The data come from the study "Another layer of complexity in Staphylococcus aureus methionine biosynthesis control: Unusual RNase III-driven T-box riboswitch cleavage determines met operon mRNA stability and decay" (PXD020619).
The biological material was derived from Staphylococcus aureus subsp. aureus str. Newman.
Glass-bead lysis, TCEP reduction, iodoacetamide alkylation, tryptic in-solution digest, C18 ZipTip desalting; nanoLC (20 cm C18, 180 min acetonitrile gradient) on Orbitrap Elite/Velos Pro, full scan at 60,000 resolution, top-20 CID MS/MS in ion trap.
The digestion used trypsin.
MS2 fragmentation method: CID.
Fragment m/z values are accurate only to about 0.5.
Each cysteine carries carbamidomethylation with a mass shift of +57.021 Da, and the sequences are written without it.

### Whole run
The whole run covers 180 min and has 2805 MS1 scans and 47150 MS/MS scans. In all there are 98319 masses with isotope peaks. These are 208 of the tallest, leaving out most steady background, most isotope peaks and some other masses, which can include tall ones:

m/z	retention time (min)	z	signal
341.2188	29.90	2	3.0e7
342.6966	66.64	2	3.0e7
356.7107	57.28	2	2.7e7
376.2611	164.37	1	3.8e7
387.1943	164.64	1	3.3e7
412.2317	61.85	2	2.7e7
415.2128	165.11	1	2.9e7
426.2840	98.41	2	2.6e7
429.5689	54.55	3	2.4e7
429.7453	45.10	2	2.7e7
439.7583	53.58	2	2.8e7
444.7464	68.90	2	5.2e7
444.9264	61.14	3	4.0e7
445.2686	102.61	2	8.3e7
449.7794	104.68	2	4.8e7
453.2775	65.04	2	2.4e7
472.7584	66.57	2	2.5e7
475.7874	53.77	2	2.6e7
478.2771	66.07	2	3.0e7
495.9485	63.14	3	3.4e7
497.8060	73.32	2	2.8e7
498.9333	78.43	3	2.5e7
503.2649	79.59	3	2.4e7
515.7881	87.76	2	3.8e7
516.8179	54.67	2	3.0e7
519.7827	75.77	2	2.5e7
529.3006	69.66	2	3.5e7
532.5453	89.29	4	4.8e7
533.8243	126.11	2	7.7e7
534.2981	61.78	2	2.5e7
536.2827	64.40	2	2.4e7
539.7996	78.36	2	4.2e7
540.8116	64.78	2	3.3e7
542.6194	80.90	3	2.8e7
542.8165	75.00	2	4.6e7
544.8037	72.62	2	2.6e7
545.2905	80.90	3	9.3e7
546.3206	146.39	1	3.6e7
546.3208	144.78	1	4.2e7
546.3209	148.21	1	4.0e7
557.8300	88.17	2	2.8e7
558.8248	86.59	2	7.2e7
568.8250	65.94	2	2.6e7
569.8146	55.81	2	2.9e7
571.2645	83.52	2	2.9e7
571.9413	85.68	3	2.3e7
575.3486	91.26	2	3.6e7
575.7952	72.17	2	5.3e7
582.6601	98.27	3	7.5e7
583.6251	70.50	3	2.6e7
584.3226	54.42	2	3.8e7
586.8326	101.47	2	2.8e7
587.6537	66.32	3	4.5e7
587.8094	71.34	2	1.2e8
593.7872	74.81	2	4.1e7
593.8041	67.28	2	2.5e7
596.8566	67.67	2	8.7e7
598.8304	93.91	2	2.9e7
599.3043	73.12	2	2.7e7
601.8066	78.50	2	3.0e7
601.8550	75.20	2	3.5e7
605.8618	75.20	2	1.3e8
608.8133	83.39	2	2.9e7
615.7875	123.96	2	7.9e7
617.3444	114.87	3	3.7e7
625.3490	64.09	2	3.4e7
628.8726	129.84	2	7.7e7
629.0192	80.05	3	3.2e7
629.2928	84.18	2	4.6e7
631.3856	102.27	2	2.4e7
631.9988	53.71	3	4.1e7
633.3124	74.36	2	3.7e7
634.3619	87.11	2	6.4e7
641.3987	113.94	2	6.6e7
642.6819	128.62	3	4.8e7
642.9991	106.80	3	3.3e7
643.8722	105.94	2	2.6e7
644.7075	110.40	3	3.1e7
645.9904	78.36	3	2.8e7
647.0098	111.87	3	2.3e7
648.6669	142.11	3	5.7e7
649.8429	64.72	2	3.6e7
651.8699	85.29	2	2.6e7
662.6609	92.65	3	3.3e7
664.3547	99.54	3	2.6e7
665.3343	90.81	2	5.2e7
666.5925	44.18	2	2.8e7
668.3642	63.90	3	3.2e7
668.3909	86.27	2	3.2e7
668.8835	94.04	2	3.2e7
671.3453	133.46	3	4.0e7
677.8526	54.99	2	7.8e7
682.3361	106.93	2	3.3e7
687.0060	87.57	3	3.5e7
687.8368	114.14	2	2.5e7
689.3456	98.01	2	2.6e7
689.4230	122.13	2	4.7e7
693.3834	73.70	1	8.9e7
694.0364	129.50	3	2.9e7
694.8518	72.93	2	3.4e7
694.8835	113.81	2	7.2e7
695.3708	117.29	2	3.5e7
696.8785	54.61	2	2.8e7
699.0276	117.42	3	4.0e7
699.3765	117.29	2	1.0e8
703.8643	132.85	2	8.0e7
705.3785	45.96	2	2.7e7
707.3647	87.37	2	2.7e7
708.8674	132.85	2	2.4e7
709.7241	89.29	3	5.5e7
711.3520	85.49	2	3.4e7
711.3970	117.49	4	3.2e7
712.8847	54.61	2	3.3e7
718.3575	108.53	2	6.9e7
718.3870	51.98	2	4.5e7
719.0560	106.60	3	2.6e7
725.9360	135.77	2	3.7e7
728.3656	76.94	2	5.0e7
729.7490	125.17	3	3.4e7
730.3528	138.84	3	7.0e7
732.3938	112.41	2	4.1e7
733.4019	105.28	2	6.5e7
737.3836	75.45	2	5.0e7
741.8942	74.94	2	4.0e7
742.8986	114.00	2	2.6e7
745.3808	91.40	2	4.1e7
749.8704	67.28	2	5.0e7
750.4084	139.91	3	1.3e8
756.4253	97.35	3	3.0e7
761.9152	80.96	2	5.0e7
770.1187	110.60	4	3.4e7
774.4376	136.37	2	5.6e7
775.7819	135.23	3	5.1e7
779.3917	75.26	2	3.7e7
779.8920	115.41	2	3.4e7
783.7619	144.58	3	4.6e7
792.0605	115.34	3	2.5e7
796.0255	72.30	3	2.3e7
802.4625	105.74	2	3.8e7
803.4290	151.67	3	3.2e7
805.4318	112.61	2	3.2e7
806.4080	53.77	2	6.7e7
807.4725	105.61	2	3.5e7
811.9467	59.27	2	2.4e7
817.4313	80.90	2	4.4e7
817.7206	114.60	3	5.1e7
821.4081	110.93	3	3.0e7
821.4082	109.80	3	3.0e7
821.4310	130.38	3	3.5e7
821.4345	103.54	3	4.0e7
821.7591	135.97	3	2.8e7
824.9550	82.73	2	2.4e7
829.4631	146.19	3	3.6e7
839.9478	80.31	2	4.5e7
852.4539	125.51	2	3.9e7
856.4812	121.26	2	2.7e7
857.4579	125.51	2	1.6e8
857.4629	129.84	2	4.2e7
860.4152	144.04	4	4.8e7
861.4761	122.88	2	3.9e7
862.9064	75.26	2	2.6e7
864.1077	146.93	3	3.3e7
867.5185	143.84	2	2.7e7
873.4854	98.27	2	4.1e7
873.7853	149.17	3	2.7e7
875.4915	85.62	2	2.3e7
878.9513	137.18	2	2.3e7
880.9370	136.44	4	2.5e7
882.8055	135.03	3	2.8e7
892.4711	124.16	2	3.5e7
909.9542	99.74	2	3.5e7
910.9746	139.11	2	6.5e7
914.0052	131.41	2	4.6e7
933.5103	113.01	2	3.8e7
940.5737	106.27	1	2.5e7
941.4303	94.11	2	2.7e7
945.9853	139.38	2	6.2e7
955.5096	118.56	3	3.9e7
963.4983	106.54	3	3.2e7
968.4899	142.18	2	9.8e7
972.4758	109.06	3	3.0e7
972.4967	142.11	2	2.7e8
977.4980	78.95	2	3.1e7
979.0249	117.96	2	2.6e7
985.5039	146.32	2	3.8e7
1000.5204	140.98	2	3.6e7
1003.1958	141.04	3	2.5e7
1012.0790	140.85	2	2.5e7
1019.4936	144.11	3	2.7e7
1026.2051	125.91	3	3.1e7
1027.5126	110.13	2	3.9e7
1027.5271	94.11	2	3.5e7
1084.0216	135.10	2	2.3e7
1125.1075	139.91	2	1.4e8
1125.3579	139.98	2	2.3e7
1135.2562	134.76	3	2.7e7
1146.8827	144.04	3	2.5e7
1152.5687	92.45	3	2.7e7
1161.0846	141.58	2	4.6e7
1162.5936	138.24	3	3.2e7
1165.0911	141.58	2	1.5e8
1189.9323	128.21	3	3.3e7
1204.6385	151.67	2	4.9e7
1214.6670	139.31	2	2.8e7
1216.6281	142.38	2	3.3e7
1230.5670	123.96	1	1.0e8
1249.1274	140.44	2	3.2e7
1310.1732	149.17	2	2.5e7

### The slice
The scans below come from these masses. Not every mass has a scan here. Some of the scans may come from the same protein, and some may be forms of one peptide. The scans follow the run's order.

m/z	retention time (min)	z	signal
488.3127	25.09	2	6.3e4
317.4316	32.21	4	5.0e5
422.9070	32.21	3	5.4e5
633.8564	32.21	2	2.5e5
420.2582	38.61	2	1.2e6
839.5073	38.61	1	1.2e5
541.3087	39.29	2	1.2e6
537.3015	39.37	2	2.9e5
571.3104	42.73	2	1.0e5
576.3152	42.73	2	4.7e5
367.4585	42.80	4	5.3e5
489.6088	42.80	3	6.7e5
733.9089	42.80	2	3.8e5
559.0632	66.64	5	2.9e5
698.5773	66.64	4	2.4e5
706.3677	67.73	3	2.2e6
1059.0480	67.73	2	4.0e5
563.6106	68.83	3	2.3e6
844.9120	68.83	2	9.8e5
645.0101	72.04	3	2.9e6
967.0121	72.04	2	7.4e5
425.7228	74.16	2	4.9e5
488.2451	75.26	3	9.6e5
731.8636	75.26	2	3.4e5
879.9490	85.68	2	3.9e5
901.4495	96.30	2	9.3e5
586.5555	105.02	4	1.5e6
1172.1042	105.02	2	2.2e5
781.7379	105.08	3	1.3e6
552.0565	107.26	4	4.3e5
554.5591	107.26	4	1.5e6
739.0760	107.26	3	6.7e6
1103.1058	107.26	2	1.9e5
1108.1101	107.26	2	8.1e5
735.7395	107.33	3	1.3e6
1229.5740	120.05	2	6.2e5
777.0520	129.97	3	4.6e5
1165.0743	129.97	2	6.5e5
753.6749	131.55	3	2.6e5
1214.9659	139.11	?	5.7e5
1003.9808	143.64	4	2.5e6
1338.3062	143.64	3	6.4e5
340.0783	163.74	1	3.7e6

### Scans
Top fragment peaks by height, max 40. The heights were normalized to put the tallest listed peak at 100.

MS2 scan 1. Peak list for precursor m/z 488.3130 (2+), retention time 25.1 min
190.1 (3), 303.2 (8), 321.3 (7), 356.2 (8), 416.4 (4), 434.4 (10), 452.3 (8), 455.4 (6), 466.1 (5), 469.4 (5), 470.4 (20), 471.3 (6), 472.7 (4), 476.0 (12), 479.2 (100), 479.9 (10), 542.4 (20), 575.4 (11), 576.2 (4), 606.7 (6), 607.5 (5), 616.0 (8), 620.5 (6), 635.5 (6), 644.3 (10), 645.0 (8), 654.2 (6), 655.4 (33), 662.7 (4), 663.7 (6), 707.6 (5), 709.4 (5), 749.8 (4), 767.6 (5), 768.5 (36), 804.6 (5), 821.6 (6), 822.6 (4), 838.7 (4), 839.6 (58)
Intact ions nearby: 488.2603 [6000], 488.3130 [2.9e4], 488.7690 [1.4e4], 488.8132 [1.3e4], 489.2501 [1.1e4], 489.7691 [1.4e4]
Fragment assignments: [(356.2, "y(3)"), (455.4, "y(4)"), (542.4, "y(5)"), (655.4, "y(6)"), (768.5, "y(7)"), (839.6, "y(8)"), (321.3, "b(3)"), (434.4, "b(4)"), (620.5, "b(6)"), (707.6, "b(7)"), (190.1, "b(2)-H2O"), (303.2, "b(3)-H2O"), (416.4, "b(4)-H2O"), (804.6, "b(8)-NH3"), (479.2, "p-H2O++")]
First choice: K(+8)AILSVSNK(+8) [99%]
Source protein: Bifunctional purine biosynthesis protein PurH (purH, A6QFT1)

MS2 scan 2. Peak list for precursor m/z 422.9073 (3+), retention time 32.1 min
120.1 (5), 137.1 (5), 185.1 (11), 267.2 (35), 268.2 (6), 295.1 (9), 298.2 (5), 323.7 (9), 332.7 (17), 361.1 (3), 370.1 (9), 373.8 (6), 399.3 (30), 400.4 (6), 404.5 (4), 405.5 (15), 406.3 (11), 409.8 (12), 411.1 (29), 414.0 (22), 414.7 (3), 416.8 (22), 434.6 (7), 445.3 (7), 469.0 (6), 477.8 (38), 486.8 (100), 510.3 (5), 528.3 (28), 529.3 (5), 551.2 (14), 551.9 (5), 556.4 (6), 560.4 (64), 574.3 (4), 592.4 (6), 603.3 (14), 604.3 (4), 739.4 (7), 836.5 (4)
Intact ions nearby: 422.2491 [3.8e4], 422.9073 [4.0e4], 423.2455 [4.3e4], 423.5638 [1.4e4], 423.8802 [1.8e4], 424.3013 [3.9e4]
Fragment assignments: [(185.1, "y(1)"), (298.2, "y(2)"), (399.3, "y(3)"), (528.3, "y(4)"), (332.7, "y(5)++"), (836.5, "y(7)"), (486.8, "y(8)++"), (560.4, "y(9)++"), (295.1, "b(2)"), (603.3, "b(5)"), (739.4, "b(6)"), (370.1, "b(6)++"), (510.3, "y(4)-H2O"), (323.7, "y(5)-H2O++"), (409.8, "y(7)-H2O++"), (477.8, "y(8)-H2O++"), (267.2, "a(2)"), (416.8, "p-H2O+++"), (400.4, "y(3) M+1"), (529.3, "y(4) M+1"), (604.3, "b(5) M+1")]
First choice: FFK(+8)GDK(+8)ETLR(+10) [99%]
Source protein: Bifunctional purine biosynthesis protein PurH (purH, A6QFT1)

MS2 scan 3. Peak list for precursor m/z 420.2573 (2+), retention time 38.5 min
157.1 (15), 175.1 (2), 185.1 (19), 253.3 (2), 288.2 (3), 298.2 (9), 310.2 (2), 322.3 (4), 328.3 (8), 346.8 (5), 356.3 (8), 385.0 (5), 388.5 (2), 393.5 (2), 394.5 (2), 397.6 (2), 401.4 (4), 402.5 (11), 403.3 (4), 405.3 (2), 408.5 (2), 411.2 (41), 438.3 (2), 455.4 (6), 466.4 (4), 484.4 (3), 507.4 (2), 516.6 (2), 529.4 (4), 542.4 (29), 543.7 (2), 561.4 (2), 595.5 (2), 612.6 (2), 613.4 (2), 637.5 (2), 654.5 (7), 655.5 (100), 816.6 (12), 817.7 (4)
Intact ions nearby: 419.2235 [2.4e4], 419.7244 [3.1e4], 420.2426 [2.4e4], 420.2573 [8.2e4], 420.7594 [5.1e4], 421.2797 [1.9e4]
Compared with scan 1, this peptide measures about 136.11 Da lighter. The peaks in common include scan 1's y(3), y(4), y(5) and y(6). Moved by the same mass: scan 1's b(3) to 185.1 (b(2) here), b(4) to 298.2 (b(3) here), b(6) to 484.4 (b(5) here).
Fragment assignments: [(356.3, "y(3)"), (455.4, "y(4)"), (542.4, "y(5)"), (655.5, "y(6)"), (328.3, "y(6)++"), (385.0, "y(7)++"), (185.1, "b(2)"), (298.2, "b(3)"), (484.4, "b(5)"), (637.5, "y(6)-H2O"), (466.4, "b(5)-H2O"), (157.1, "a(2)"), (411.2, "p-H2O++")]
First choice: AILSVSNK(+8) [98%]
Source protein: Bifunctional purine biosynthesis protein PurH (purH, A6QFT1)

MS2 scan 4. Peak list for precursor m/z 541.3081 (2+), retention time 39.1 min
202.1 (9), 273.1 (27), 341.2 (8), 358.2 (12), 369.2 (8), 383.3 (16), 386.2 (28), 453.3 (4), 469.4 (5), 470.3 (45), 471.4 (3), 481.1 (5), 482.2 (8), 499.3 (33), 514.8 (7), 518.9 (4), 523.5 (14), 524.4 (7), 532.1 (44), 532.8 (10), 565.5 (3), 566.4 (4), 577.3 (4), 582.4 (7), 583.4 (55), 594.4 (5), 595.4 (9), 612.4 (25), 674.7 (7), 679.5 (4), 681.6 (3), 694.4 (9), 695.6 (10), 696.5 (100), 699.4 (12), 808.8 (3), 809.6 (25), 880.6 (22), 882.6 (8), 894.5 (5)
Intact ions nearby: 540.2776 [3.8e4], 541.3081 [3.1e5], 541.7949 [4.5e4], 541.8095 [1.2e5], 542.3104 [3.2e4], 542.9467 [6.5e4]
Fragment assignments: [(383.3, "y(3)"), (470.3, "y(4)"), (583.4, "y(5)"), (696.5, "y(6)"), (809.6, "y(7)"), (880.6, "y(8)"), (202.1, "b(2)"), (273.1, "b(3)"), (386.2, "b(4)"), (499.3, "b(5)"), (612.4, "b(6)"), (699.4, "b(7)"), (453.3, "y(4)-NH3"), (565.5, "y(5)-H2O"), (566.4, "y(5)-NH3"), (679.5, "y(6)-NH3"), (369.2, "b(4)-NH3"), (482.2, "b(5)-NH3"), (594.4, "b(6)-H2O"), (595.4, "b(6)-NH3"), (358.2, "a(4)"), (532.1, "p-H2O++")]
First choice: SNAIILSNNK(+8) [99%]
Source protein: Bifunctional purine biosynthesis protein PurH (purH, A6QFT1)

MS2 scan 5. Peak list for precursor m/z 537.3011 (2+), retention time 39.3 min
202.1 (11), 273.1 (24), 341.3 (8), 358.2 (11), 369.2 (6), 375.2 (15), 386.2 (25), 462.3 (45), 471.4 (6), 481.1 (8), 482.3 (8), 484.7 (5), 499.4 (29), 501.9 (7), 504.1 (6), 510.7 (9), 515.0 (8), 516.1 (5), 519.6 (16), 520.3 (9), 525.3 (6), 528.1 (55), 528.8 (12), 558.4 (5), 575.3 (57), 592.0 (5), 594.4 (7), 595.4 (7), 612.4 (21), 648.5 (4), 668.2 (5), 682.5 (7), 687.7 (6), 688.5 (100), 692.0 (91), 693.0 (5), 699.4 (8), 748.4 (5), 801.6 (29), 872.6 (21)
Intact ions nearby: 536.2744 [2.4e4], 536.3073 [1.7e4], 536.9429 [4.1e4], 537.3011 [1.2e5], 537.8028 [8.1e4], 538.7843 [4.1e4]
Against scan 4, the neutral mass is about 8.01 Da lighter. Shared peaks include that scan's b(2), b(3), b(4), b(5), b(6) and b(7). Shifted by that mass: scan 4's y(3) to 375.2, y(4) to 462.3, y(5) to 575.3, y(6) to 688.5, y(7) to 801.6.
Fragment assignments: [(375.2, "y(3)"), (462.3, "y(4)"), (575.3, "y(5)"), (688.5, "y(6)"), (801.6, "y(7)"), (872.6, "y(8)"), (202.1, "b(2)"), (273.1, "b(3)"), (386.2, "b(4)"), (499.4, "b(5)"), (612.4, "b(6)"), (699.4, "b(7)"), (558.4, "y(5)-NH3"), (369.2, "b(4)-NH3"), (482.3, "b(5)-NH3"), (594.4, "b(6)-H2O"), (595.4, "b(6)-NH3"), (682.5, "b(7)-NH3"), (471.4, "a(5)"), (358.2, "a(4) or y(3)-NH3"), (528.1, "p-H2O++")]
First choice: SNAIILSNNK [99%]
Source protein: Bifunctional purine biosynthesis protein PurH (purH, A6QFT1)

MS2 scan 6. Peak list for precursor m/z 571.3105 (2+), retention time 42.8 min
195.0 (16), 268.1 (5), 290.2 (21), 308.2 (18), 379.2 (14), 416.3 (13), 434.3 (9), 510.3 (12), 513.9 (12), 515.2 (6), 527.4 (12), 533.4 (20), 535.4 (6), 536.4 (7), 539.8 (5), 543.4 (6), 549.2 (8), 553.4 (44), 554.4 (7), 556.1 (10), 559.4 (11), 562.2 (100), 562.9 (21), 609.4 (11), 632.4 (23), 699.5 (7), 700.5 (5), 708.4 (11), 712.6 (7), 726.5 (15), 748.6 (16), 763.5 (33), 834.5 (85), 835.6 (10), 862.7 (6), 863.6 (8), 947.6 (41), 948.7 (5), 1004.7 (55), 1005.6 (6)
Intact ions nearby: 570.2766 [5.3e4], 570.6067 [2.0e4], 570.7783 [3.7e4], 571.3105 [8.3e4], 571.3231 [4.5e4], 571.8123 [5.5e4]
Fragment assignments: [(434.3, "y(4)"), (533.4, "y(5)"), (632.4, "y(6)"), (763.5, "y(7)"), (834.5, "y(8)"), (947.6, "y(9)"), (1004.7, "y(10)"), (195.0, "b(2)"), (308.2, "b(3)"), (379.2, "b(4)"), (510.3, "b(5)"), (609.4, "b(6)"), (708.4, "b(7)"), (416.3, "y(4)-H2O"), (515.2, "y(5)-H2O"), (290.2, "b(3)-H2O"), (562.2, "p-H2O++"), (835.6, "y(8) M+1"), (948.7, "y(9) M+1"), (1005.6, "y(10) M+1")]
First choice: HGIAMVVTGTR [99%]
Source protein: Bifunctional purine biosynthesis protein PurH (purH, A6QFT1)

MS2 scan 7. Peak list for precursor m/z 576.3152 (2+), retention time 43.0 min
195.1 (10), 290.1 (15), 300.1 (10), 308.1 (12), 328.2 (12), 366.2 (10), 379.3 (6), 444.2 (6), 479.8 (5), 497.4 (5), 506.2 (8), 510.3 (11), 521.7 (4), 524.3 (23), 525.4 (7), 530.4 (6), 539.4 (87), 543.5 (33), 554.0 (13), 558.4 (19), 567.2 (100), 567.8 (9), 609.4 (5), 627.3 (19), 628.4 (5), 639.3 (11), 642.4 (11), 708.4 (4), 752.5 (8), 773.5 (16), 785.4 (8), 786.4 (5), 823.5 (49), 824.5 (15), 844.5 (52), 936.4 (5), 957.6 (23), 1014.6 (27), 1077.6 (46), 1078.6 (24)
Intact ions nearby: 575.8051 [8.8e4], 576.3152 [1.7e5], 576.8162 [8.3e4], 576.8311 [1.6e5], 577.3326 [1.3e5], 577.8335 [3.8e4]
Relative to scan 6, this peptide measures about 10.01 Da heavier. Shared peaks include that scan's b(2), b(3), b(4), b(5), b(6) and b(7). Moved by the same mass: scan 6's y(4) to 444.2, y(5) to 543.5, y(6) to 642.4, y(7) to 773.5, y(8) to 844.5.
Fragment assignments: [(444.2, "y(4)"), (543.5, "y(5)"), (642.4, "y(6)"), (773.5, "y(7)"), (844.5, "y(8)"), (957.6, "y(9)"), (1014.6, "y(10)"), (195.1, "b(2)"), (308.1, "b(3)"), (379.3, "b(4)"), (510.3, "b(5)"), (609.4, "b(6)"), (708.4, "b(7)"), (290.1, "b(3)-H2O"), (567.2, "p-H2O++")]
First choice: HGIAMVVTGTR(+10) [99%]
Source protein: Bifunctional purine biosynthesis protein PurH (purH, A6QFT1)

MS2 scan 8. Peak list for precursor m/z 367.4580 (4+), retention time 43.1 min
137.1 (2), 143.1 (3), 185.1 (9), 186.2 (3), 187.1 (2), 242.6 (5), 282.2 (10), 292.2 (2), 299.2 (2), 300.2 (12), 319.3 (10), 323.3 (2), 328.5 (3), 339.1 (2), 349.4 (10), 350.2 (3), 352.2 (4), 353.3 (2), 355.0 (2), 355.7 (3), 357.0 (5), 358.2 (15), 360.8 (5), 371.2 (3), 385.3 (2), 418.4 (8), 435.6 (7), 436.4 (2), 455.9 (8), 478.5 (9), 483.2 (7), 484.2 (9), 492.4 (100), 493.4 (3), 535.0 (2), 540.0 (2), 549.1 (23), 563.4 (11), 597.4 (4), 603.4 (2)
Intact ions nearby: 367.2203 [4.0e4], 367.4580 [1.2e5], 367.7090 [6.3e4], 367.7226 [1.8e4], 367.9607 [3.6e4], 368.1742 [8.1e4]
Fragment assignments: [(185.1, "y(1)"), (300.2, "y(2)"), (371.2, "y(3)"), (484.2, "y(4)"), (597.4, "y(5)"), (299.2, "y(5)++"), (352.2, "b(3)"), (492.4, "b(10)++"), (549.1, "b(11)++"), (282.2, "y(2)-H2O")]
First choice: TLHPAVHGGILADR(+10) [99%]
Source protein: Bifunctional purine biosynthesis protein PurH (purH, A6QFT1)

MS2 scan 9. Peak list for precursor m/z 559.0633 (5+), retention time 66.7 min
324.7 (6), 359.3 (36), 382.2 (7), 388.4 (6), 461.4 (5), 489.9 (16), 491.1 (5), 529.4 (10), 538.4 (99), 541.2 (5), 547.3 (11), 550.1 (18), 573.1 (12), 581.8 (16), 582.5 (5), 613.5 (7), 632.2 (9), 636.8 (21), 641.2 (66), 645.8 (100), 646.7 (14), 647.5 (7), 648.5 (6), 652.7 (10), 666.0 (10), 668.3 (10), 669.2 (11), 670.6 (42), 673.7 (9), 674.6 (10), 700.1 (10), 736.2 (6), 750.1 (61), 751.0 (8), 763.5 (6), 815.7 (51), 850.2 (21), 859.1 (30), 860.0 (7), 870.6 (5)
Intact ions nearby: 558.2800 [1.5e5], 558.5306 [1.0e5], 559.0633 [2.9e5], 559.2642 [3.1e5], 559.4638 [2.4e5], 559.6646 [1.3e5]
Fragment assignments: [(324.7, "y(6)++"), (763.5, "y(7)"), (461.4, "y(9)++"), (489.9, "y(10)++"), (538.4, "y(11)++"), (581.8, "y(12)++"), (550.1, "b(5)"), (668.3, "b(11)++"), (750.1, "b(12)++"), (815.7, "b(13)++"), (859.1, "b(14)++"), (850.2, "b(14)-H2O++"), (573.1, "b(14)+++ or y(12)-H2O++")]
First choice: LVEAHDIEHQYYMSPGGTDGGEIHK(+8) [90%]
Source protein: Glutamyl-aminopeptidase (NWMN_1638, A0A0H3KH34)

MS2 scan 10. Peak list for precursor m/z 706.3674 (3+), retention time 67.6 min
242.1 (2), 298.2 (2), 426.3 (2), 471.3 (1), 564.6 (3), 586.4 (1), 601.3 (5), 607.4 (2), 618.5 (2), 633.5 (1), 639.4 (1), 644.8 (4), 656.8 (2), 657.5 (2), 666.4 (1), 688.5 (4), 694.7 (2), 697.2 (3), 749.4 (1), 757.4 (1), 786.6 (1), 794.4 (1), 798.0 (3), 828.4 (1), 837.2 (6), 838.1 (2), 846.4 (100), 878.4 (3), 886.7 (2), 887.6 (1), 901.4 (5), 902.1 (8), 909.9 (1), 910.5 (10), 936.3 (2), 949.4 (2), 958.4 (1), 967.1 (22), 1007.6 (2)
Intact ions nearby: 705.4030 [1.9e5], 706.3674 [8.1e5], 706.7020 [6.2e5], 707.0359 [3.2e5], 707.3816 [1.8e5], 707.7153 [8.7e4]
Fragment assignments: [(901.4, "y(8)"), (697.2, "y(12)++"), (798.0, "y(15)++"), (846.4, "y(16)++"), (910.5, "y(17)++"), (967.1, "y(18)++"), (426.3, "b(4)"), (688.5, "y(12)-H2O++")]
First choice: AIIQPGGSIK(+8)DQDSIDMANK(+8) [99%]
Source protein: Bifunctional purine biosynthesis protein PurH (purH, A6QFT1)

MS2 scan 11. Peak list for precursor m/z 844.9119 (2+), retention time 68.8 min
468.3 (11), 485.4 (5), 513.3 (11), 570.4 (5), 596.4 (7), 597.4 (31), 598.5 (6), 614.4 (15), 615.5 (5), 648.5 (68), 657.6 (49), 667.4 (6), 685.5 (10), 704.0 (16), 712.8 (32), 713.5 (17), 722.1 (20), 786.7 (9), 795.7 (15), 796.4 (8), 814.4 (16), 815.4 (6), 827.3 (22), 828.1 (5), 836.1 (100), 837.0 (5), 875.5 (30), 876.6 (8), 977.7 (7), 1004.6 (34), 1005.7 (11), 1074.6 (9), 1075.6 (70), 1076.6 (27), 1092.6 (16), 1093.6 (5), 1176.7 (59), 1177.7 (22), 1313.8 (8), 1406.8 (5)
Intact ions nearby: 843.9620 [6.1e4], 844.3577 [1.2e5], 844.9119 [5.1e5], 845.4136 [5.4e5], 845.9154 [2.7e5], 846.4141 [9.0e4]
Fragment assignments: [(468.3, "y(4)"), (597.4, "y(5)"), (712.8, "y(6)"), (875.5, "y(7)"), (1004.6, "y(8)"), (1075.6, "y(9)"), (1176.7, "y(10)"), (1313.8, "y(11)"), (657.6, "y(11)++"), (722.1, "y(12)++"), (795.7, "y(13)++"), (513.3, "b(4)"), (614.4, "b(5)"), (685.5, "b(6)"), (814.4, "b(7)"), (977.7, "b(8)"), (1092.6, "b(9)"), (648.5, "y(11)-H2O++"), (786.7, "y(13)-H2O++"), (596.4, "b(5)-H2O"), (667.4, "b(6)-H2O"), (1074.6, "b(9)-H2O"), (485.4, "a(4)"), (836.1, "p-H2O++"), (598.5, "y(5) M+1"), (615.5, "b(5) M+1"), (815.4, "b(7) M+1"), (876.6, "y(7) M+1"), (1005.7, "y(8) M+1"), (1076.6, "y(9) M+1"), (1093.6, "b(9) M+1"), (1177.7, "y(10) M+1")]
First choice: VFEHTAEYDEAIVR(+10) [99%]
Source protein: Bifunctional purine biosynthesis protein PurH (purH, A6QFT1)

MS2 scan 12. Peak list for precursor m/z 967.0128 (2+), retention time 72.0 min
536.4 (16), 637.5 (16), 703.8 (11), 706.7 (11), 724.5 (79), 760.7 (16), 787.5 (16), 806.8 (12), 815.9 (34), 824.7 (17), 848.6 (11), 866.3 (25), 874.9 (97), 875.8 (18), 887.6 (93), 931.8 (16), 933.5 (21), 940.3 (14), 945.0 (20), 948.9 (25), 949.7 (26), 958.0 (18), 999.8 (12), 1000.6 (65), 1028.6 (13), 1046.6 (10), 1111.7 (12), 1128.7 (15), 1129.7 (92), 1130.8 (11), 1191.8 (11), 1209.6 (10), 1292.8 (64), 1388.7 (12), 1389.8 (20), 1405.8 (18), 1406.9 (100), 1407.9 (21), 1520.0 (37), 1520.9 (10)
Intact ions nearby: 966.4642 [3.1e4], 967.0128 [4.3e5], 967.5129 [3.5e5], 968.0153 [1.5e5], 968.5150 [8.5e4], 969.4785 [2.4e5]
Fragment assignments: [(536.4, "y(5)"), (637.5, "y(6)"), (724.5, "y(7)"), (887.6, "y(8)"), (1000.6, "y(9)"), (1129.7, "y(10)"), (1292.8, "y(11)"), (1406.9, "y(12)"), (1520.0, "y(13)"), (760.7, "y(13)++"), (824.7, "y(14)++"), (931.8, "y(16)++"), (933.5, "b(8)"), (1046.6, "b(9)"), (1209.6, "b(10)"), (1111.7, "y(10)-H2O"), (1388.7, "y(12)-H2O"), (1389.8, "y(12)-NH3"), (787.5, "b(7)-NH3"), (1028.6, "b(9)-H2O"), (874.9, "y(15)++ or b(16)++"), (958.0, "p-H2O++"), (1130.8, "y(10) M+1"), (1407.9, "y(12) M+1"), (1520.9, "y(13) M+1")]
First choice: ALTQLNYELYSTGGTK(+8)R(+10) [99%]
Source protein: Bifunctional purine biosynthesis protein PurH (purH, A6QFT1)

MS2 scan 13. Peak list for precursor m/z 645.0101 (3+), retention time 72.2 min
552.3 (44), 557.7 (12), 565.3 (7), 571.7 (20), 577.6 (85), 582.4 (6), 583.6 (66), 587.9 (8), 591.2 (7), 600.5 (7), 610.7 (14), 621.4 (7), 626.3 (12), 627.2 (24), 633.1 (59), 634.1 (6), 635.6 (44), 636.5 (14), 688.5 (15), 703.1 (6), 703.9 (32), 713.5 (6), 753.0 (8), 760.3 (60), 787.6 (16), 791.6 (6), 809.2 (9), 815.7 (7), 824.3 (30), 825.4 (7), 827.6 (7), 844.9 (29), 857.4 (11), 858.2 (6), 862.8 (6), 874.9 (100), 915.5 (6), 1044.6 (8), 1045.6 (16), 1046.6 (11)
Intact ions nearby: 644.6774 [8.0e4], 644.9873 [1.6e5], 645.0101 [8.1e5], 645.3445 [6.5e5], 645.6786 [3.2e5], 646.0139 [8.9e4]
Fragment assignments: [(565.3, "y(10)++"), (703.9, "y(12)++"), (760.3, "y(13)++"), (824.3, "y(14)++"), (583.6, "y(15)+++"), (915.5, "b(8)-H2O"), (874.9, "y(15)++ or b(16)++")]
First choice: ALTQLNYELYSTGGTK(+8)R(+10) [85%]
Source protein: Bifunctional purine biosynthesis protein PurH (purH, A6QFT1)

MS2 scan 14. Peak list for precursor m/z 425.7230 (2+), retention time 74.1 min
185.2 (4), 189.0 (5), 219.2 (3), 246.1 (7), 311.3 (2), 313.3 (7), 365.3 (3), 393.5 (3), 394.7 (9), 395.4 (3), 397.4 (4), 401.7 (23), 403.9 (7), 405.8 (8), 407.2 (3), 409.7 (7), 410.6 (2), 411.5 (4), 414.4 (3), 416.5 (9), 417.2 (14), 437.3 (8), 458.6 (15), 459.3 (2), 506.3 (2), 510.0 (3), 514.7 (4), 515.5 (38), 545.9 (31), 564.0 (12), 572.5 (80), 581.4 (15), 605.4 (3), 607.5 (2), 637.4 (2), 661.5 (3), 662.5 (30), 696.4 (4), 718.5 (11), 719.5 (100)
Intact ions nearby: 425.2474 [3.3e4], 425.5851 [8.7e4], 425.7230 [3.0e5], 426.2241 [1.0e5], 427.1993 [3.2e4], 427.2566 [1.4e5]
Fragment assignments: [(311.3, "y(3)"), (605.4, "y(5)"), (662.5, "y(6)"), (719.5, "y(7)"), (246.1, "b(3)"), (696.4, "b(7)"), (365.3, "a(4)")]
First choice: MGGFFGVK(+8) [99%]
Source protein: Glutamyl-aminopeptidase (NWMN_1638, A0A0H3KH34)

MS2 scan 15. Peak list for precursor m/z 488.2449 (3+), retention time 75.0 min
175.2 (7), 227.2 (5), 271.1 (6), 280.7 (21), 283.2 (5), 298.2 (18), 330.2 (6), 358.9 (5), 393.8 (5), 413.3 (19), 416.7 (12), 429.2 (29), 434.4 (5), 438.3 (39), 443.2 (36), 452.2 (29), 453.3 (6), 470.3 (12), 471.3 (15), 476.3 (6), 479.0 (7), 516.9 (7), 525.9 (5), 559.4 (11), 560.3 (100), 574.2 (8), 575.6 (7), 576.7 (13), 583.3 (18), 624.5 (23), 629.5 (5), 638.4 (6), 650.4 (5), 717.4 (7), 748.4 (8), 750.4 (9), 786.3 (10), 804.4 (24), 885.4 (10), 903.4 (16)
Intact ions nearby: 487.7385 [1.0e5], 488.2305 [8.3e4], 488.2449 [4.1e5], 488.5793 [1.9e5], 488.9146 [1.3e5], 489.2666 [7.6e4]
Fragment assignments: [(298.2, "y(2)"), (413.3, "y(3)"), (560.3, "y(4)"), (280.7, "y(4)++"), (330.2, "y(5)++"), (650.4, "y(11)++"), (717.4, "b(6)"), (804.4, "b(7)"), (903.4, "b(8)"), (452.2, "b(8)++"), (583.3, "b(10)++"), (786.3, "b(7)-H2O"), (393.8, "b(7)-H2O++"), (885.4, "b(8)-H2O"), (443.2, "b(8)-H2O++"), (574.2, "b(10)-H2O++ or a(5)")]
First choice: YIHSTDSVFDIR(+10) [99%]
Source protein: Glutamyl-aminopeptidase (NWMN_1638, A0A0H3KH34)

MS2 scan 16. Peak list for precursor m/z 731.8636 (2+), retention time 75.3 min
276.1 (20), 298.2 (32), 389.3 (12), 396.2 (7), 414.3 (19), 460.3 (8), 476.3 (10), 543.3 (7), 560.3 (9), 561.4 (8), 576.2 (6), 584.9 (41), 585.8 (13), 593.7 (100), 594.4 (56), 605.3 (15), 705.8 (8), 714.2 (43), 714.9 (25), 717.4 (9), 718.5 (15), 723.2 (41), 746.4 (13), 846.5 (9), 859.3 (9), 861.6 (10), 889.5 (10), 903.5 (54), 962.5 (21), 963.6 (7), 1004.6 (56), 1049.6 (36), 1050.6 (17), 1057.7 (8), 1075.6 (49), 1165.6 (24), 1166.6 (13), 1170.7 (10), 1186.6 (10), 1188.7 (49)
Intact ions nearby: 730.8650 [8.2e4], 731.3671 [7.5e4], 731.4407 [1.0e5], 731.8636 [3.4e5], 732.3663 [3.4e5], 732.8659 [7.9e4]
Same neutral mass as scan 15, in a different charge state and at about the same time. The peaks in common include scan 15's b(6), b(8), y(2) and y(4).
Fragment assignments: [(298.2, "y(2)"), (560.3, "y(4)"), (746.4, "y(6)"), (861.6, "y(7)"), (962.5, "y(8)"), (1049.6, "y(9)"), (1186.6, "y(10)"), (593.7, "y(10)++"), (414.3, "b(3)"), (717.4, "b(6)"), (903.5, "b(8)"), (1165.6, "b(10)"), (543.3, "y(4)-NH3"), (584.9, "y(10)-H2O++"), (396.2, "b(3)-H2O"), (723.2, "p-H2O++"), (963.6, "y(8) M+1"), (1050.6, "y(9) M+1"), (1166.6, "b(10) M+1")]
First choice: YIHSTDSVFDIR(+10) [99%]
Source protein: Glutamyl-aminopeptidase (NWMN_1638, A0A0H3KH34)

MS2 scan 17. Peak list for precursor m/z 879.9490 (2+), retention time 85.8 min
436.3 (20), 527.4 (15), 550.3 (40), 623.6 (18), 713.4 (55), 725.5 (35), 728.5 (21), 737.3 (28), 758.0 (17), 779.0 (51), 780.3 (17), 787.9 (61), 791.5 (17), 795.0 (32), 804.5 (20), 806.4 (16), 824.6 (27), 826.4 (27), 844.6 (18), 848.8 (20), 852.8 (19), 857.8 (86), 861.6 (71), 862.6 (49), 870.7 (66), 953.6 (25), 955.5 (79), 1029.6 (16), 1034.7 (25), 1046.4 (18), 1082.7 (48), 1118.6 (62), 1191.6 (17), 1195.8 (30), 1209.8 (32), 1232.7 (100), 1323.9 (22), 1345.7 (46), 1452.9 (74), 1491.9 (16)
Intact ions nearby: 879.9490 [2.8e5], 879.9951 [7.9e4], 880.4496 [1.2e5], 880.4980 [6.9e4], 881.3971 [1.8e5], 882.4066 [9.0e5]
Compared with scan 12, this peptide measures about 174.13 Da lighter. The peaks in common include scan 12's b(10). Shifted by that mass: scan 12's y(7) to 550.3 (y(6) here), y(8) to 713.4 (y(7) here), y(9) to 826.4 (y(8) here), y(10) to 955.5 (y(9) here), y(11) to 1118.6 (y(10) here).
Fragment assignments: [(550.3, "y(6)"), (713.4, "y(7)"), (826.4, "y(8)"), (955.5, "y(9)"), (1118.6, "y(10)"), (1232.7, "y(11)"), (1345.7, "y(12)"), (737.3, "y(13)++"), (787.9, "y(14)++"), (844.6, "y(15)++"), (527.4, "b(5)"), (804.5, "b(7)"), (1209.8, "b(10)"), (728.5, "y(13)-H2O++"), (1029.6, "b(9)-NH3"), (1191.6, "b(10)-H2O"), (870.7, "p-H2O++")]
First choice: ALTQLNYELYSTGGTK [99%]
Source protein: Bifunctional purine biosynthesis protein PurH (purH, A6QFT1)

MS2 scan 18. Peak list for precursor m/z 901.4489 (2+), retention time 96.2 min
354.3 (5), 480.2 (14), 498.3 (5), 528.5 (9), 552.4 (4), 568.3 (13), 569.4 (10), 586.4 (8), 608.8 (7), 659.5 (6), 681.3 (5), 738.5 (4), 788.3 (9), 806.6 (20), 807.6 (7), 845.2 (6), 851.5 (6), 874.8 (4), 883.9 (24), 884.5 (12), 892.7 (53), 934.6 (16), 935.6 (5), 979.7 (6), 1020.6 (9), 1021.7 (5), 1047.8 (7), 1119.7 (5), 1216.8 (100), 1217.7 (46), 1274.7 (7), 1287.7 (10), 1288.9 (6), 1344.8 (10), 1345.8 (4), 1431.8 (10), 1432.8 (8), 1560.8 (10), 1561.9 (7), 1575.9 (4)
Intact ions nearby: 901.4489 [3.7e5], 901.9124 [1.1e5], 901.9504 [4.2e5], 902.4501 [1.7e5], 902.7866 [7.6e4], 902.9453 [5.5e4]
Fragment assignments: [(528.5, "y(5)"), (659.5, "y(6)"), (806.6, "y(7)"), (1020.6, "y(9)"), (1119.7, "y(10)"), (1216.8, "y(11)"), (1287.7, "y(12)"), (1344.8, "y(13)"), (1431.8, "y(14)"), (1560.8, "y(15)"), (586.4, "b(6)"), (1274.7, "b(12)"), (1432.8, "b(14)"), (354.3, "b(3)-NH3"), (498.3, "b(5)-NH3"), (568.3, "b(6)-H2O"), (979.7, "b(10)-NH3"), (892.7, "p-H2O++"), (807.6, "y(7) M+1"), (1021.7, "y(9) M+1"), (1217.7, "y(11) M+1"), (1288.9, "y(12) M+1"), (1345.8, "y(13) M+1"), (1561.9, "y(15) M+1")]
First choice: QIESGAPVDVFMSANTK(+8) [99%]
Source protein: Molybdenum ABC transporter, periplasmic molybdate-binding protein (modA, A0A0H3K9Z9)

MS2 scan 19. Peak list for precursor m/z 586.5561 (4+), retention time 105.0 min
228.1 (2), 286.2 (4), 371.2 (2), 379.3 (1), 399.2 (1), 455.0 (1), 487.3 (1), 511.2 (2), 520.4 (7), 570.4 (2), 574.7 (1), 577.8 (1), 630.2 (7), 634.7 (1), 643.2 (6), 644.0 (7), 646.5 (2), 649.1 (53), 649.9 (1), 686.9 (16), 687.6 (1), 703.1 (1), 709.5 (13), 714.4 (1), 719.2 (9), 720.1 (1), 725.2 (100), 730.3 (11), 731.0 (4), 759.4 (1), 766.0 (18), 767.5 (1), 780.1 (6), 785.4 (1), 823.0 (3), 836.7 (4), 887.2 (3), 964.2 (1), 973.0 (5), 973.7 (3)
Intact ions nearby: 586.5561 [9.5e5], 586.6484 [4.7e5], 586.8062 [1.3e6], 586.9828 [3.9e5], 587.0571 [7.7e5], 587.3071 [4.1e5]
Fragment assignments: [(730.3, "y(12)++"), (780.1, "y(13)++"), (836.7, "y(14)++"), (887.2, "y(15)++"), (630.2, "y(16)+++"), (973.0, "y(17)++"), (649.1, "y(17)+++"), (686.9, "y(18)+++"), (725.2, "y(19)+++"), (286.2, "b(3)"), (719.2, "y(19)-H2O+++")]
First choice: GIDIGDTIVPHTPFTQLSEHR(+10) [99%]
Source protein: Glutamyl-aminopeptidase (NWMN_1638, A0A0H3KH34)

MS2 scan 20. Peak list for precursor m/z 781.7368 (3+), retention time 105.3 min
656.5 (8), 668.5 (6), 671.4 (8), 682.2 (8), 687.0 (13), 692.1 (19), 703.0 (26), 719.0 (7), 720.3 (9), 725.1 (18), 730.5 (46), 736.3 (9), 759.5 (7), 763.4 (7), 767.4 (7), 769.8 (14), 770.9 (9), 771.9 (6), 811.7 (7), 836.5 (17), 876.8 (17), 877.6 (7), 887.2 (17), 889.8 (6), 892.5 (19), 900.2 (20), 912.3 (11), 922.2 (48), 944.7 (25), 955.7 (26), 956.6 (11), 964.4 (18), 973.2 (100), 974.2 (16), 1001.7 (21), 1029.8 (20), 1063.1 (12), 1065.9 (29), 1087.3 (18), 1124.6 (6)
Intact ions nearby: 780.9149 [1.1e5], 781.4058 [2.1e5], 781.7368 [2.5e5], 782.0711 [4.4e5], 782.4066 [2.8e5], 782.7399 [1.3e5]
The same neutral mass as scan 19, at another charge and at about the same time. Recurring here: scan 19's y(12)++, y(14)++, y(15)++, y(17)++ and y(18)+++.
Fragment assignments: [(1124.6, "y(9)"), (682.2, "y(11)++"), (730.5, "y(12)++"), (836.5, "y(14)++"), (887.2, "y(15)++"), (944.7, "y(16)++"), (973.2, "y(17)++"), (1029.8, "y(18)++"), (687.0, "y(18)+++"), (1087.3, "y(19)++"), (767.4, "b(8)-H2O")]
First choice: GIDIGDTIVPHTPFTQLSEHR(+10) [90%]
Source protein: Glutamyl-aminopeptidase (NWMN_1638, A0A0H3KH34)

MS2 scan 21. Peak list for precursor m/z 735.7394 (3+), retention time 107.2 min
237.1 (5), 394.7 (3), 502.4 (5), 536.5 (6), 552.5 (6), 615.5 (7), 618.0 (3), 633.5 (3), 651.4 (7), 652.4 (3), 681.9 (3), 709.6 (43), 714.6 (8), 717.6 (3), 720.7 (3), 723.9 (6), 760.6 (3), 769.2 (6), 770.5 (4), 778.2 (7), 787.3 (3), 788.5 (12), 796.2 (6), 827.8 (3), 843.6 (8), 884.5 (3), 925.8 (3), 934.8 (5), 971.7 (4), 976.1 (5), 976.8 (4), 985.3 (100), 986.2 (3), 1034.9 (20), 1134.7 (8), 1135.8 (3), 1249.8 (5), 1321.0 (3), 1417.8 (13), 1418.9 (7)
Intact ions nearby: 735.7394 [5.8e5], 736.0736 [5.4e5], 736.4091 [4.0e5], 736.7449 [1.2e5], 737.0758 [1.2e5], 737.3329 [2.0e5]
Fragment assignments: [(502.4, "y(4)"), (615.5, "y(5)"), (714.6, "y(6)"), (843.6, "y(7)"), (971.7, "y(8)"), (1134.7, "y(9)"), (1249.8, "y(10)"), (1417.8, "y(12)"), (709.6, "y(12)++"), (778.2, "y(13)++"), (827.8, "y(14)++"), (934.8, "y(16)++"), (985.3, "y(17)++"), (1034.9, "y(18)++"), (237.1, "b(2)"), (552.5, "b(5)"), (651.4, "b(6)"), (788.5, "b(7)"), (394.7, "b(7)++"), (536.5, "b(10)++"), (681.9, "b(12)++"), (796.2, "b(14)++"), (976.1, "y(17)-H2O++"), (633.5, "b(6)-H2O"), (770.5, "b(7)-H2O"), (760.6, "a(7)"), (652.4, "b(6) M+1"), (1135.8, "y(9) M+1"), (1418.9, "y(12) M+1")]
First choice: HVTTIVHPADYQEVLTLLR [99%]
Source protein: Bifunctional purine biosynthesis protein PurH (purH, A6QFT1)

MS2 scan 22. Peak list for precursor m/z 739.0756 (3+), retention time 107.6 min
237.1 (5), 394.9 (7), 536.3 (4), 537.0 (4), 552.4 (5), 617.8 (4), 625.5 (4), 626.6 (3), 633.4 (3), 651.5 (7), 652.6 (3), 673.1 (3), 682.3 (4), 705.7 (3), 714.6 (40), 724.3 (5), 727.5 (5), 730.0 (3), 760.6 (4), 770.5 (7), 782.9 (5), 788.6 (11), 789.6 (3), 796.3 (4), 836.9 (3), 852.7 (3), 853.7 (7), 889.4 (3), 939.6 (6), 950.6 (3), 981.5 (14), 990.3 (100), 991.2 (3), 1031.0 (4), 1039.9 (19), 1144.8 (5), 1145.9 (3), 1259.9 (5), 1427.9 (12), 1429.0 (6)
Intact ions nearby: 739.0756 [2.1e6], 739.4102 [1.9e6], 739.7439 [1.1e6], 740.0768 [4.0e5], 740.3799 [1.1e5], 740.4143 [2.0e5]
Against scan 21, this peptide measures about 10.01 Da heavier. The peaks in common include that scan's b(2), b(5), b(6), b(7), b(7)++, b(10)++ and b(14)++. Moved by the same mass: scan 21's y(5) to 625.5, y(7) to 853.7, y(9) to 1144.8, y(10) to 1259.9, y(12) to 1427.9.
Fragment assignments: [(625.5, "y(5)"), (853.7, "y(7)"), (1144.8, "y(9)"), (1259.9, "y(10)"), (1427.9, "y(12)"), (714.6, "y(12)++"), (782.9, "y(13)++"), (889.4, "y(15)++"), (939.6, "y(16)++"), (990.3, "y(17)++"), (1039.9, "y(18)++"), (237.1, "b(2)"), (552.4, "b(5)"), (651.5, "b(6)"), (788.6, "b(7)"), (394.9, "b(7)++"), (536.3, "b(10)++"), (796.3, "b(14)++"), (852.7, "b(15)++"), (633.4, "b(6)-H2O"), (770.5, "b(7)-H2O"), (673.1, "b(12)-H2O++"), (950.6, "b(17)-H2O++"), (760.6, "a(7)"), (652.6, "b(6) M+1"), (789.6, "b(7) M+1"), (1145.9, "y(9) M+1"), (1429.0, "y(12) M+1")]
First choice: HVTTIVHPADYQEVLTLLR(+10) [99%]
Source protein: Bifunctional purine biosynthesis protein PurH (purH, A6QFT1)

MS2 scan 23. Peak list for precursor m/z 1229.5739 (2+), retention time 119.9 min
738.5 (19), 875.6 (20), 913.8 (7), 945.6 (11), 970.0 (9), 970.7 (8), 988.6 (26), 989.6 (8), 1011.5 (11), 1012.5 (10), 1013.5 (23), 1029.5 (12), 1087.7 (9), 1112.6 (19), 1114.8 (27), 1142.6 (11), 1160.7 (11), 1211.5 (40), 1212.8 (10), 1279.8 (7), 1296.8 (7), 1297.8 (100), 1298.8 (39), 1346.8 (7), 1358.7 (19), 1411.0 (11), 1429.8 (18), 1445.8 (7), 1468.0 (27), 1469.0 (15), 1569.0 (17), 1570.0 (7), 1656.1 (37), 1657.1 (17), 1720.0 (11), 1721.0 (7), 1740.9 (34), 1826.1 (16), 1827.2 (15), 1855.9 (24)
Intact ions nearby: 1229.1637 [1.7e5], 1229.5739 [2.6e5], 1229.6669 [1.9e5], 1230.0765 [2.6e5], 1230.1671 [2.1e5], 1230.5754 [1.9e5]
Fragment assignments: [(738.5, "y(7)"), (1013.5, "y(9)"), (1112.6, "y(10)"), (1211.5, "y(11)"), (1358.7, "y(12)"), (1429.8, "y(13)"), (1740.9, "y(16)"), (1855.9, "y(17)"), (1029.5, "b(10)"), (1346.8, "b(13)"), (1445.8, "b(14)"), (1011.5, "b(10)-H2O")]
First choice: ASAEMIDPDVAFVVDCSPANDVK(+8) [90%]
Source protein: Glutamyl-aminopeptidase (NWMN_1638, A0A0H3KH34)

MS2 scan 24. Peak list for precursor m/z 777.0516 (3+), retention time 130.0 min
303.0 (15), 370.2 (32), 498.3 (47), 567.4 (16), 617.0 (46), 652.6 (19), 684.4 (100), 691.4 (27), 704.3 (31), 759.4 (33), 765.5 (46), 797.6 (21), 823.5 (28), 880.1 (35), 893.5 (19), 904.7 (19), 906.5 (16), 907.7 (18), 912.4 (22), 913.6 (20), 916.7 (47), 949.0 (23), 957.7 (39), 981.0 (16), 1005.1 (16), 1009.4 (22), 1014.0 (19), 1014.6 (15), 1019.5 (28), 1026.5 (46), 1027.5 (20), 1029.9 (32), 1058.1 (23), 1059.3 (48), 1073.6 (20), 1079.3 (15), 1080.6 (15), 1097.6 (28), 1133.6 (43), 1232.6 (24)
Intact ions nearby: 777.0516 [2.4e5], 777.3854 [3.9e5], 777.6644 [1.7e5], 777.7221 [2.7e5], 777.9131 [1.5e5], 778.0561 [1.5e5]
Fragment assignments: [(370.2, "y(3)"), (498.3, "y(4)"), (684.4, "y(5)"), (797.6, "y(6)"), (912.4, "y(7)"), (1026.5, "y(8)"), (1097.6, "y(9)"), (893.5, "y(16)++"), (957.7, "y(17)++"), (1014.0, "y(18)++"), (691.4, "b(6)"), (906.5, "b(8)"), (1019.5, "b(9)"), (1133.6, "b(11)"), (567.4, "b(11)++"), (1232.6, "b(12)"), (617.0, "b(12)++"), (652.6, "b(13)++"), (823.5, "b(16)++"), (916.7, "b(17)++"), (1005.1, "y(18)-H2O++"), (907.7, "b(17)-H2O++"), (949.0, "y(17)-NH3++ or y(17)-H2O++"), (1009.4, "b(19)++ or y(8)-NH3"), (1027.5, "y(8) M+1")]
First choice: NGMIQFTNLGGVANDIWQGQR(+10) [99%]
Source protein: Glutamyl-aminopeptidase (NWMN_1638, A0A0H3KH34)

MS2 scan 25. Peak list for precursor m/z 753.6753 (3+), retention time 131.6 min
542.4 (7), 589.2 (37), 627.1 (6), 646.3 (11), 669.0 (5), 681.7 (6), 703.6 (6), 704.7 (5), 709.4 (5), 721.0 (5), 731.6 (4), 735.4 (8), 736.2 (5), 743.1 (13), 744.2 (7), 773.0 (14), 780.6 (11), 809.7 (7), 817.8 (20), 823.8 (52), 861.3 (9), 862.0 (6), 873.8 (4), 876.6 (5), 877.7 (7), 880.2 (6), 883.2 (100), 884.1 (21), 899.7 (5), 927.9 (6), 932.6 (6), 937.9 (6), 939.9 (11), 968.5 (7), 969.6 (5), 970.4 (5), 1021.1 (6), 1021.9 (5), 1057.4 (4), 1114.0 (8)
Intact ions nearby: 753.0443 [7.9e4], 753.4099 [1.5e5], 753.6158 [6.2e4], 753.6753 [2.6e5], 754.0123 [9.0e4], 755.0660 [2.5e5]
Fragment assignments: [(932.6, "y(7)"), (646.3, "y(10)++"), (968.5, "b(8)"), (969.6, "b(8) M+1")]
First choice: NYMTQQMAPYVDEFIENR(+10) [35%]
Source protein: Glutamyl-aminopeptidase (NWMN_1638, A0A0H3KH34), if the peptide is right

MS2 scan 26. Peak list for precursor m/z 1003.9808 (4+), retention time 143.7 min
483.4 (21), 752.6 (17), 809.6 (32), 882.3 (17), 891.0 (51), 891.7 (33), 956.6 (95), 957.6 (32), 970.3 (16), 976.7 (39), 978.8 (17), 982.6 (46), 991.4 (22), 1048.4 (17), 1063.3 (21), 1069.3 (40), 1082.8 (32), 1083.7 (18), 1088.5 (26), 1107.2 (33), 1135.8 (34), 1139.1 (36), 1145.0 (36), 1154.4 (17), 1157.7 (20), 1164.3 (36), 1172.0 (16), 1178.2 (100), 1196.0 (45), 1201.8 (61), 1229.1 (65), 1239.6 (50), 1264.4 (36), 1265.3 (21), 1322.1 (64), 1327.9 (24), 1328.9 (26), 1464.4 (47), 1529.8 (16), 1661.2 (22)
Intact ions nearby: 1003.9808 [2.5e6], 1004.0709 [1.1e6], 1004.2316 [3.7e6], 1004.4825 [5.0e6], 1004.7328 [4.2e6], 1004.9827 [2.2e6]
Fragment assignments: [(483.4, "y(4)"), (752.6, "y(7)"), (809.6, "y(8)"), (956.6, "y(9)"), (1239.6, "b(12)"), (978.8, "b(18)++"), (1082.8, "b(20)++"), (1164.3, "b(21)++"), (1264.4, "b(23)++"), (982.6, "b(27)+++"), (1107.2, "b(31)+++"), (1048.4, "y(29)-H2O+++"), (970.3, "b(18)-NH3++"), (957.6, "y(9) M+1")]
First choice: HMNPCGVGIGDTIEQAFQHAYEADSQSIFGGIVALNR(+10) [90%]
Source protein: Bifunctional purine biosynthesis protein PurH (purH, A6QFT1)

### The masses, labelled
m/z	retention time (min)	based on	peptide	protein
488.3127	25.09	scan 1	K(+8)AILSVSNK(+8)	purH
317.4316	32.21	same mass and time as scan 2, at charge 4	FFK(+8)GDK(+8)ETLR(+10)	purH
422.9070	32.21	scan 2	FFK(+8)GDK(+8)ETLR(+10)	purH
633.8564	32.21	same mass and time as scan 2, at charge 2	FFK(+8)GDK(+8)ETLR(+10)	purH
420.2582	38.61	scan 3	AILSVSNK(+8)	purH
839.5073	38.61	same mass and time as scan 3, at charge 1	AILSVSNK(+8)	purH
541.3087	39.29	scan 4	SNAIILSNNK(+8)	purH
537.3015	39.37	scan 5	SNAIILSNNK	purH
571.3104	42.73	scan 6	HGIAMVVTGTR	purH
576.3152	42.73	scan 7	HGIAMVVTGTR(+10)	purH
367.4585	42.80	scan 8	TLHPAVHGGILADR(+10)	purH
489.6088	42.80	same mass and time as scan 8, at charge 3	TLHPAVHGGILADR(+10)	purH
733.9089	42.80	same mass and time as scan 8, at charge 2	TLHPAVHGGILADR(+10)	purH
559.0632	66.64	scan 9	LVEAHDIEHQYYMSPGGTDGGEIHK(+8)	Glutamyl-aminopeptidase (A0A0H3KH34)
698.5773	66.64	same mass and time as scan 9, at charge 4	LVEAHDIEHQYYMSPGGTDGGEIHK(+8)	Glutamyl-aminopeptidase (A0A0H3KH34)
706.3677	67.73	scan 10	AIIQPGGSIK(+8)DQDSIDMANK(+8)	purH
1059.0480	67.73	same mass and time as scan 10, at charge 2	AIIQPGGSIK(+8)DQDSIDMANK(+8)	purH
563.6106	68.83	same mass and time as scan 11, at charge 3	VFEHTAEYDEAIVR(+10)	purH
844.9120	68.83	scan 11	VFEHTAEYDEAIVR(+10)	purH
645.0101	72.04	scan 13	ALTQLNYELYSTGGTK(+8)R(+10)	purH
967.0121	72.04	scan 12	ALTQLNYELYSTGGTK(+8)R(+10)	purH
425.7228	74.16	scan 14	MGGFFGVK(+8)	Glutamyl-aminopeptidase (A0A0H3KH34)
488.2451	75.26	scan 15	YIHSTDSVFDIR(+10)	Glutamyl-aminopeptidase (A0A0H3KH34)
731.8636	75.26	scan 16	YIHSTDSVFDIR(+10)	Glutamyl-aminopeptidase (A0A0H3KH34)
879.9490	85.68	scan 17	ALTQLNYELYSTGGTK	purH
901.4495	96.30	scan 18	QIESGAPVDVFMSANTK(+8)	modA
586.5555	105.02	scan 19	GIDIGDTIVPHTPFTQLSEHR(+10)	Glutamyl-aminopeptidase (A0A0H3KH34)
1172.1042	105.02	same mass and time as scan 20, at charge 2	GIDIGDTIVPHTPFTQLSEHR(+10)	Glutamyl-aminopeptidase (A0A0H3KH34)
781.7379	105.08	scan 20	GIDIGDTIVPHTPFTQLSEHR(+10)	Glutamyl-aminopeptidase (A0A0H3KH34)
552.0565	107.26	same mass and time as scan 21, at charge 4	HVTTIVHPADYQEVLTLLR	purH
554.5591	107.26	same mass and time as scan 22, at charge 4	HVTTIVHPADYQEVLTLLR(+10)	purH
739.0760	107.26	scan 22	HVTTIVHPADYQEVLTLLR(+10)	purH
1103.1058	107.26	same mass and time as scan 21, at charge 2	HVTTIVHPADYQEVLTLLR	purH
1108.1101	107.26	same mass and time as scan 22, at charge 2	HVTTIVHPADYQEVLTLLR(+10)	purH
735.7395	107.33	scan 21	HVTTIVHPADYQEVLTLLR	purH
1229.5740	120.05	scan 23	ASAEMIDPDVAFVVDCSPANDVK(+8)	Glutamyl-aminopeptidase (A0A0H3KH34)
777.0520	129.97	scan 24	NGMIQFTNLGGVANDIWQGQR(+10)	Glutamyl-aminopeptidase (A0A0H3KH34)
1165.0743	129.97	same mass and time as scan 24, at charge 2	NGMIQFTNLGGVANDIWQGQR(+10)	Glutamyl-aminopeptidase (A0A0H3KH34)
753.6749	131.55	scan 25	NYMTQQMAPYVDEFIENR(+10) (only a guess)	Glutamyl-aminopeptidase (A0A0H3KH34), if the peptide is right
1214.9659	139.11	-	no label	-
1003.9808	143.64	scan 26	HMNPCGVGIGDTIEQAFQHAYEADSQSIFGGIVALNR(+10)	purH
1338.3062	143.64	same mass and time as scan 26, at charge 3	HMNPCGVGIGDTIEQAFQHAYEADSQSIFGGIVALNR(+10)	purH
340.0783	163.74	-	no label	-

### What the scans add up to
- Scans 1, 2, 3, 4, 5, 6, 7, 8, 10, 11, 12, 13, 17, 21, 22 and 26: 12 peptides of Bifunctional purine biosynthesis protein PurH (purH, A6QFT1). These scans cover residues 3-11, 20-36, 64-77, 139-157, 173-196, 256-292, 395-404 and 458-488 of its 492 residues.
- Scans 9, 14, 15, 16, 19, 20, 23 and 24: 6 peptides of Glutamyl-aminopeptidase (NWMN_1638, A0A0H3KH34). These scans cover residues 48-55, 84-104, 155-175, 223-245, 280-304 and 320-331 of its 358 residues. Scan 25 may belong here too.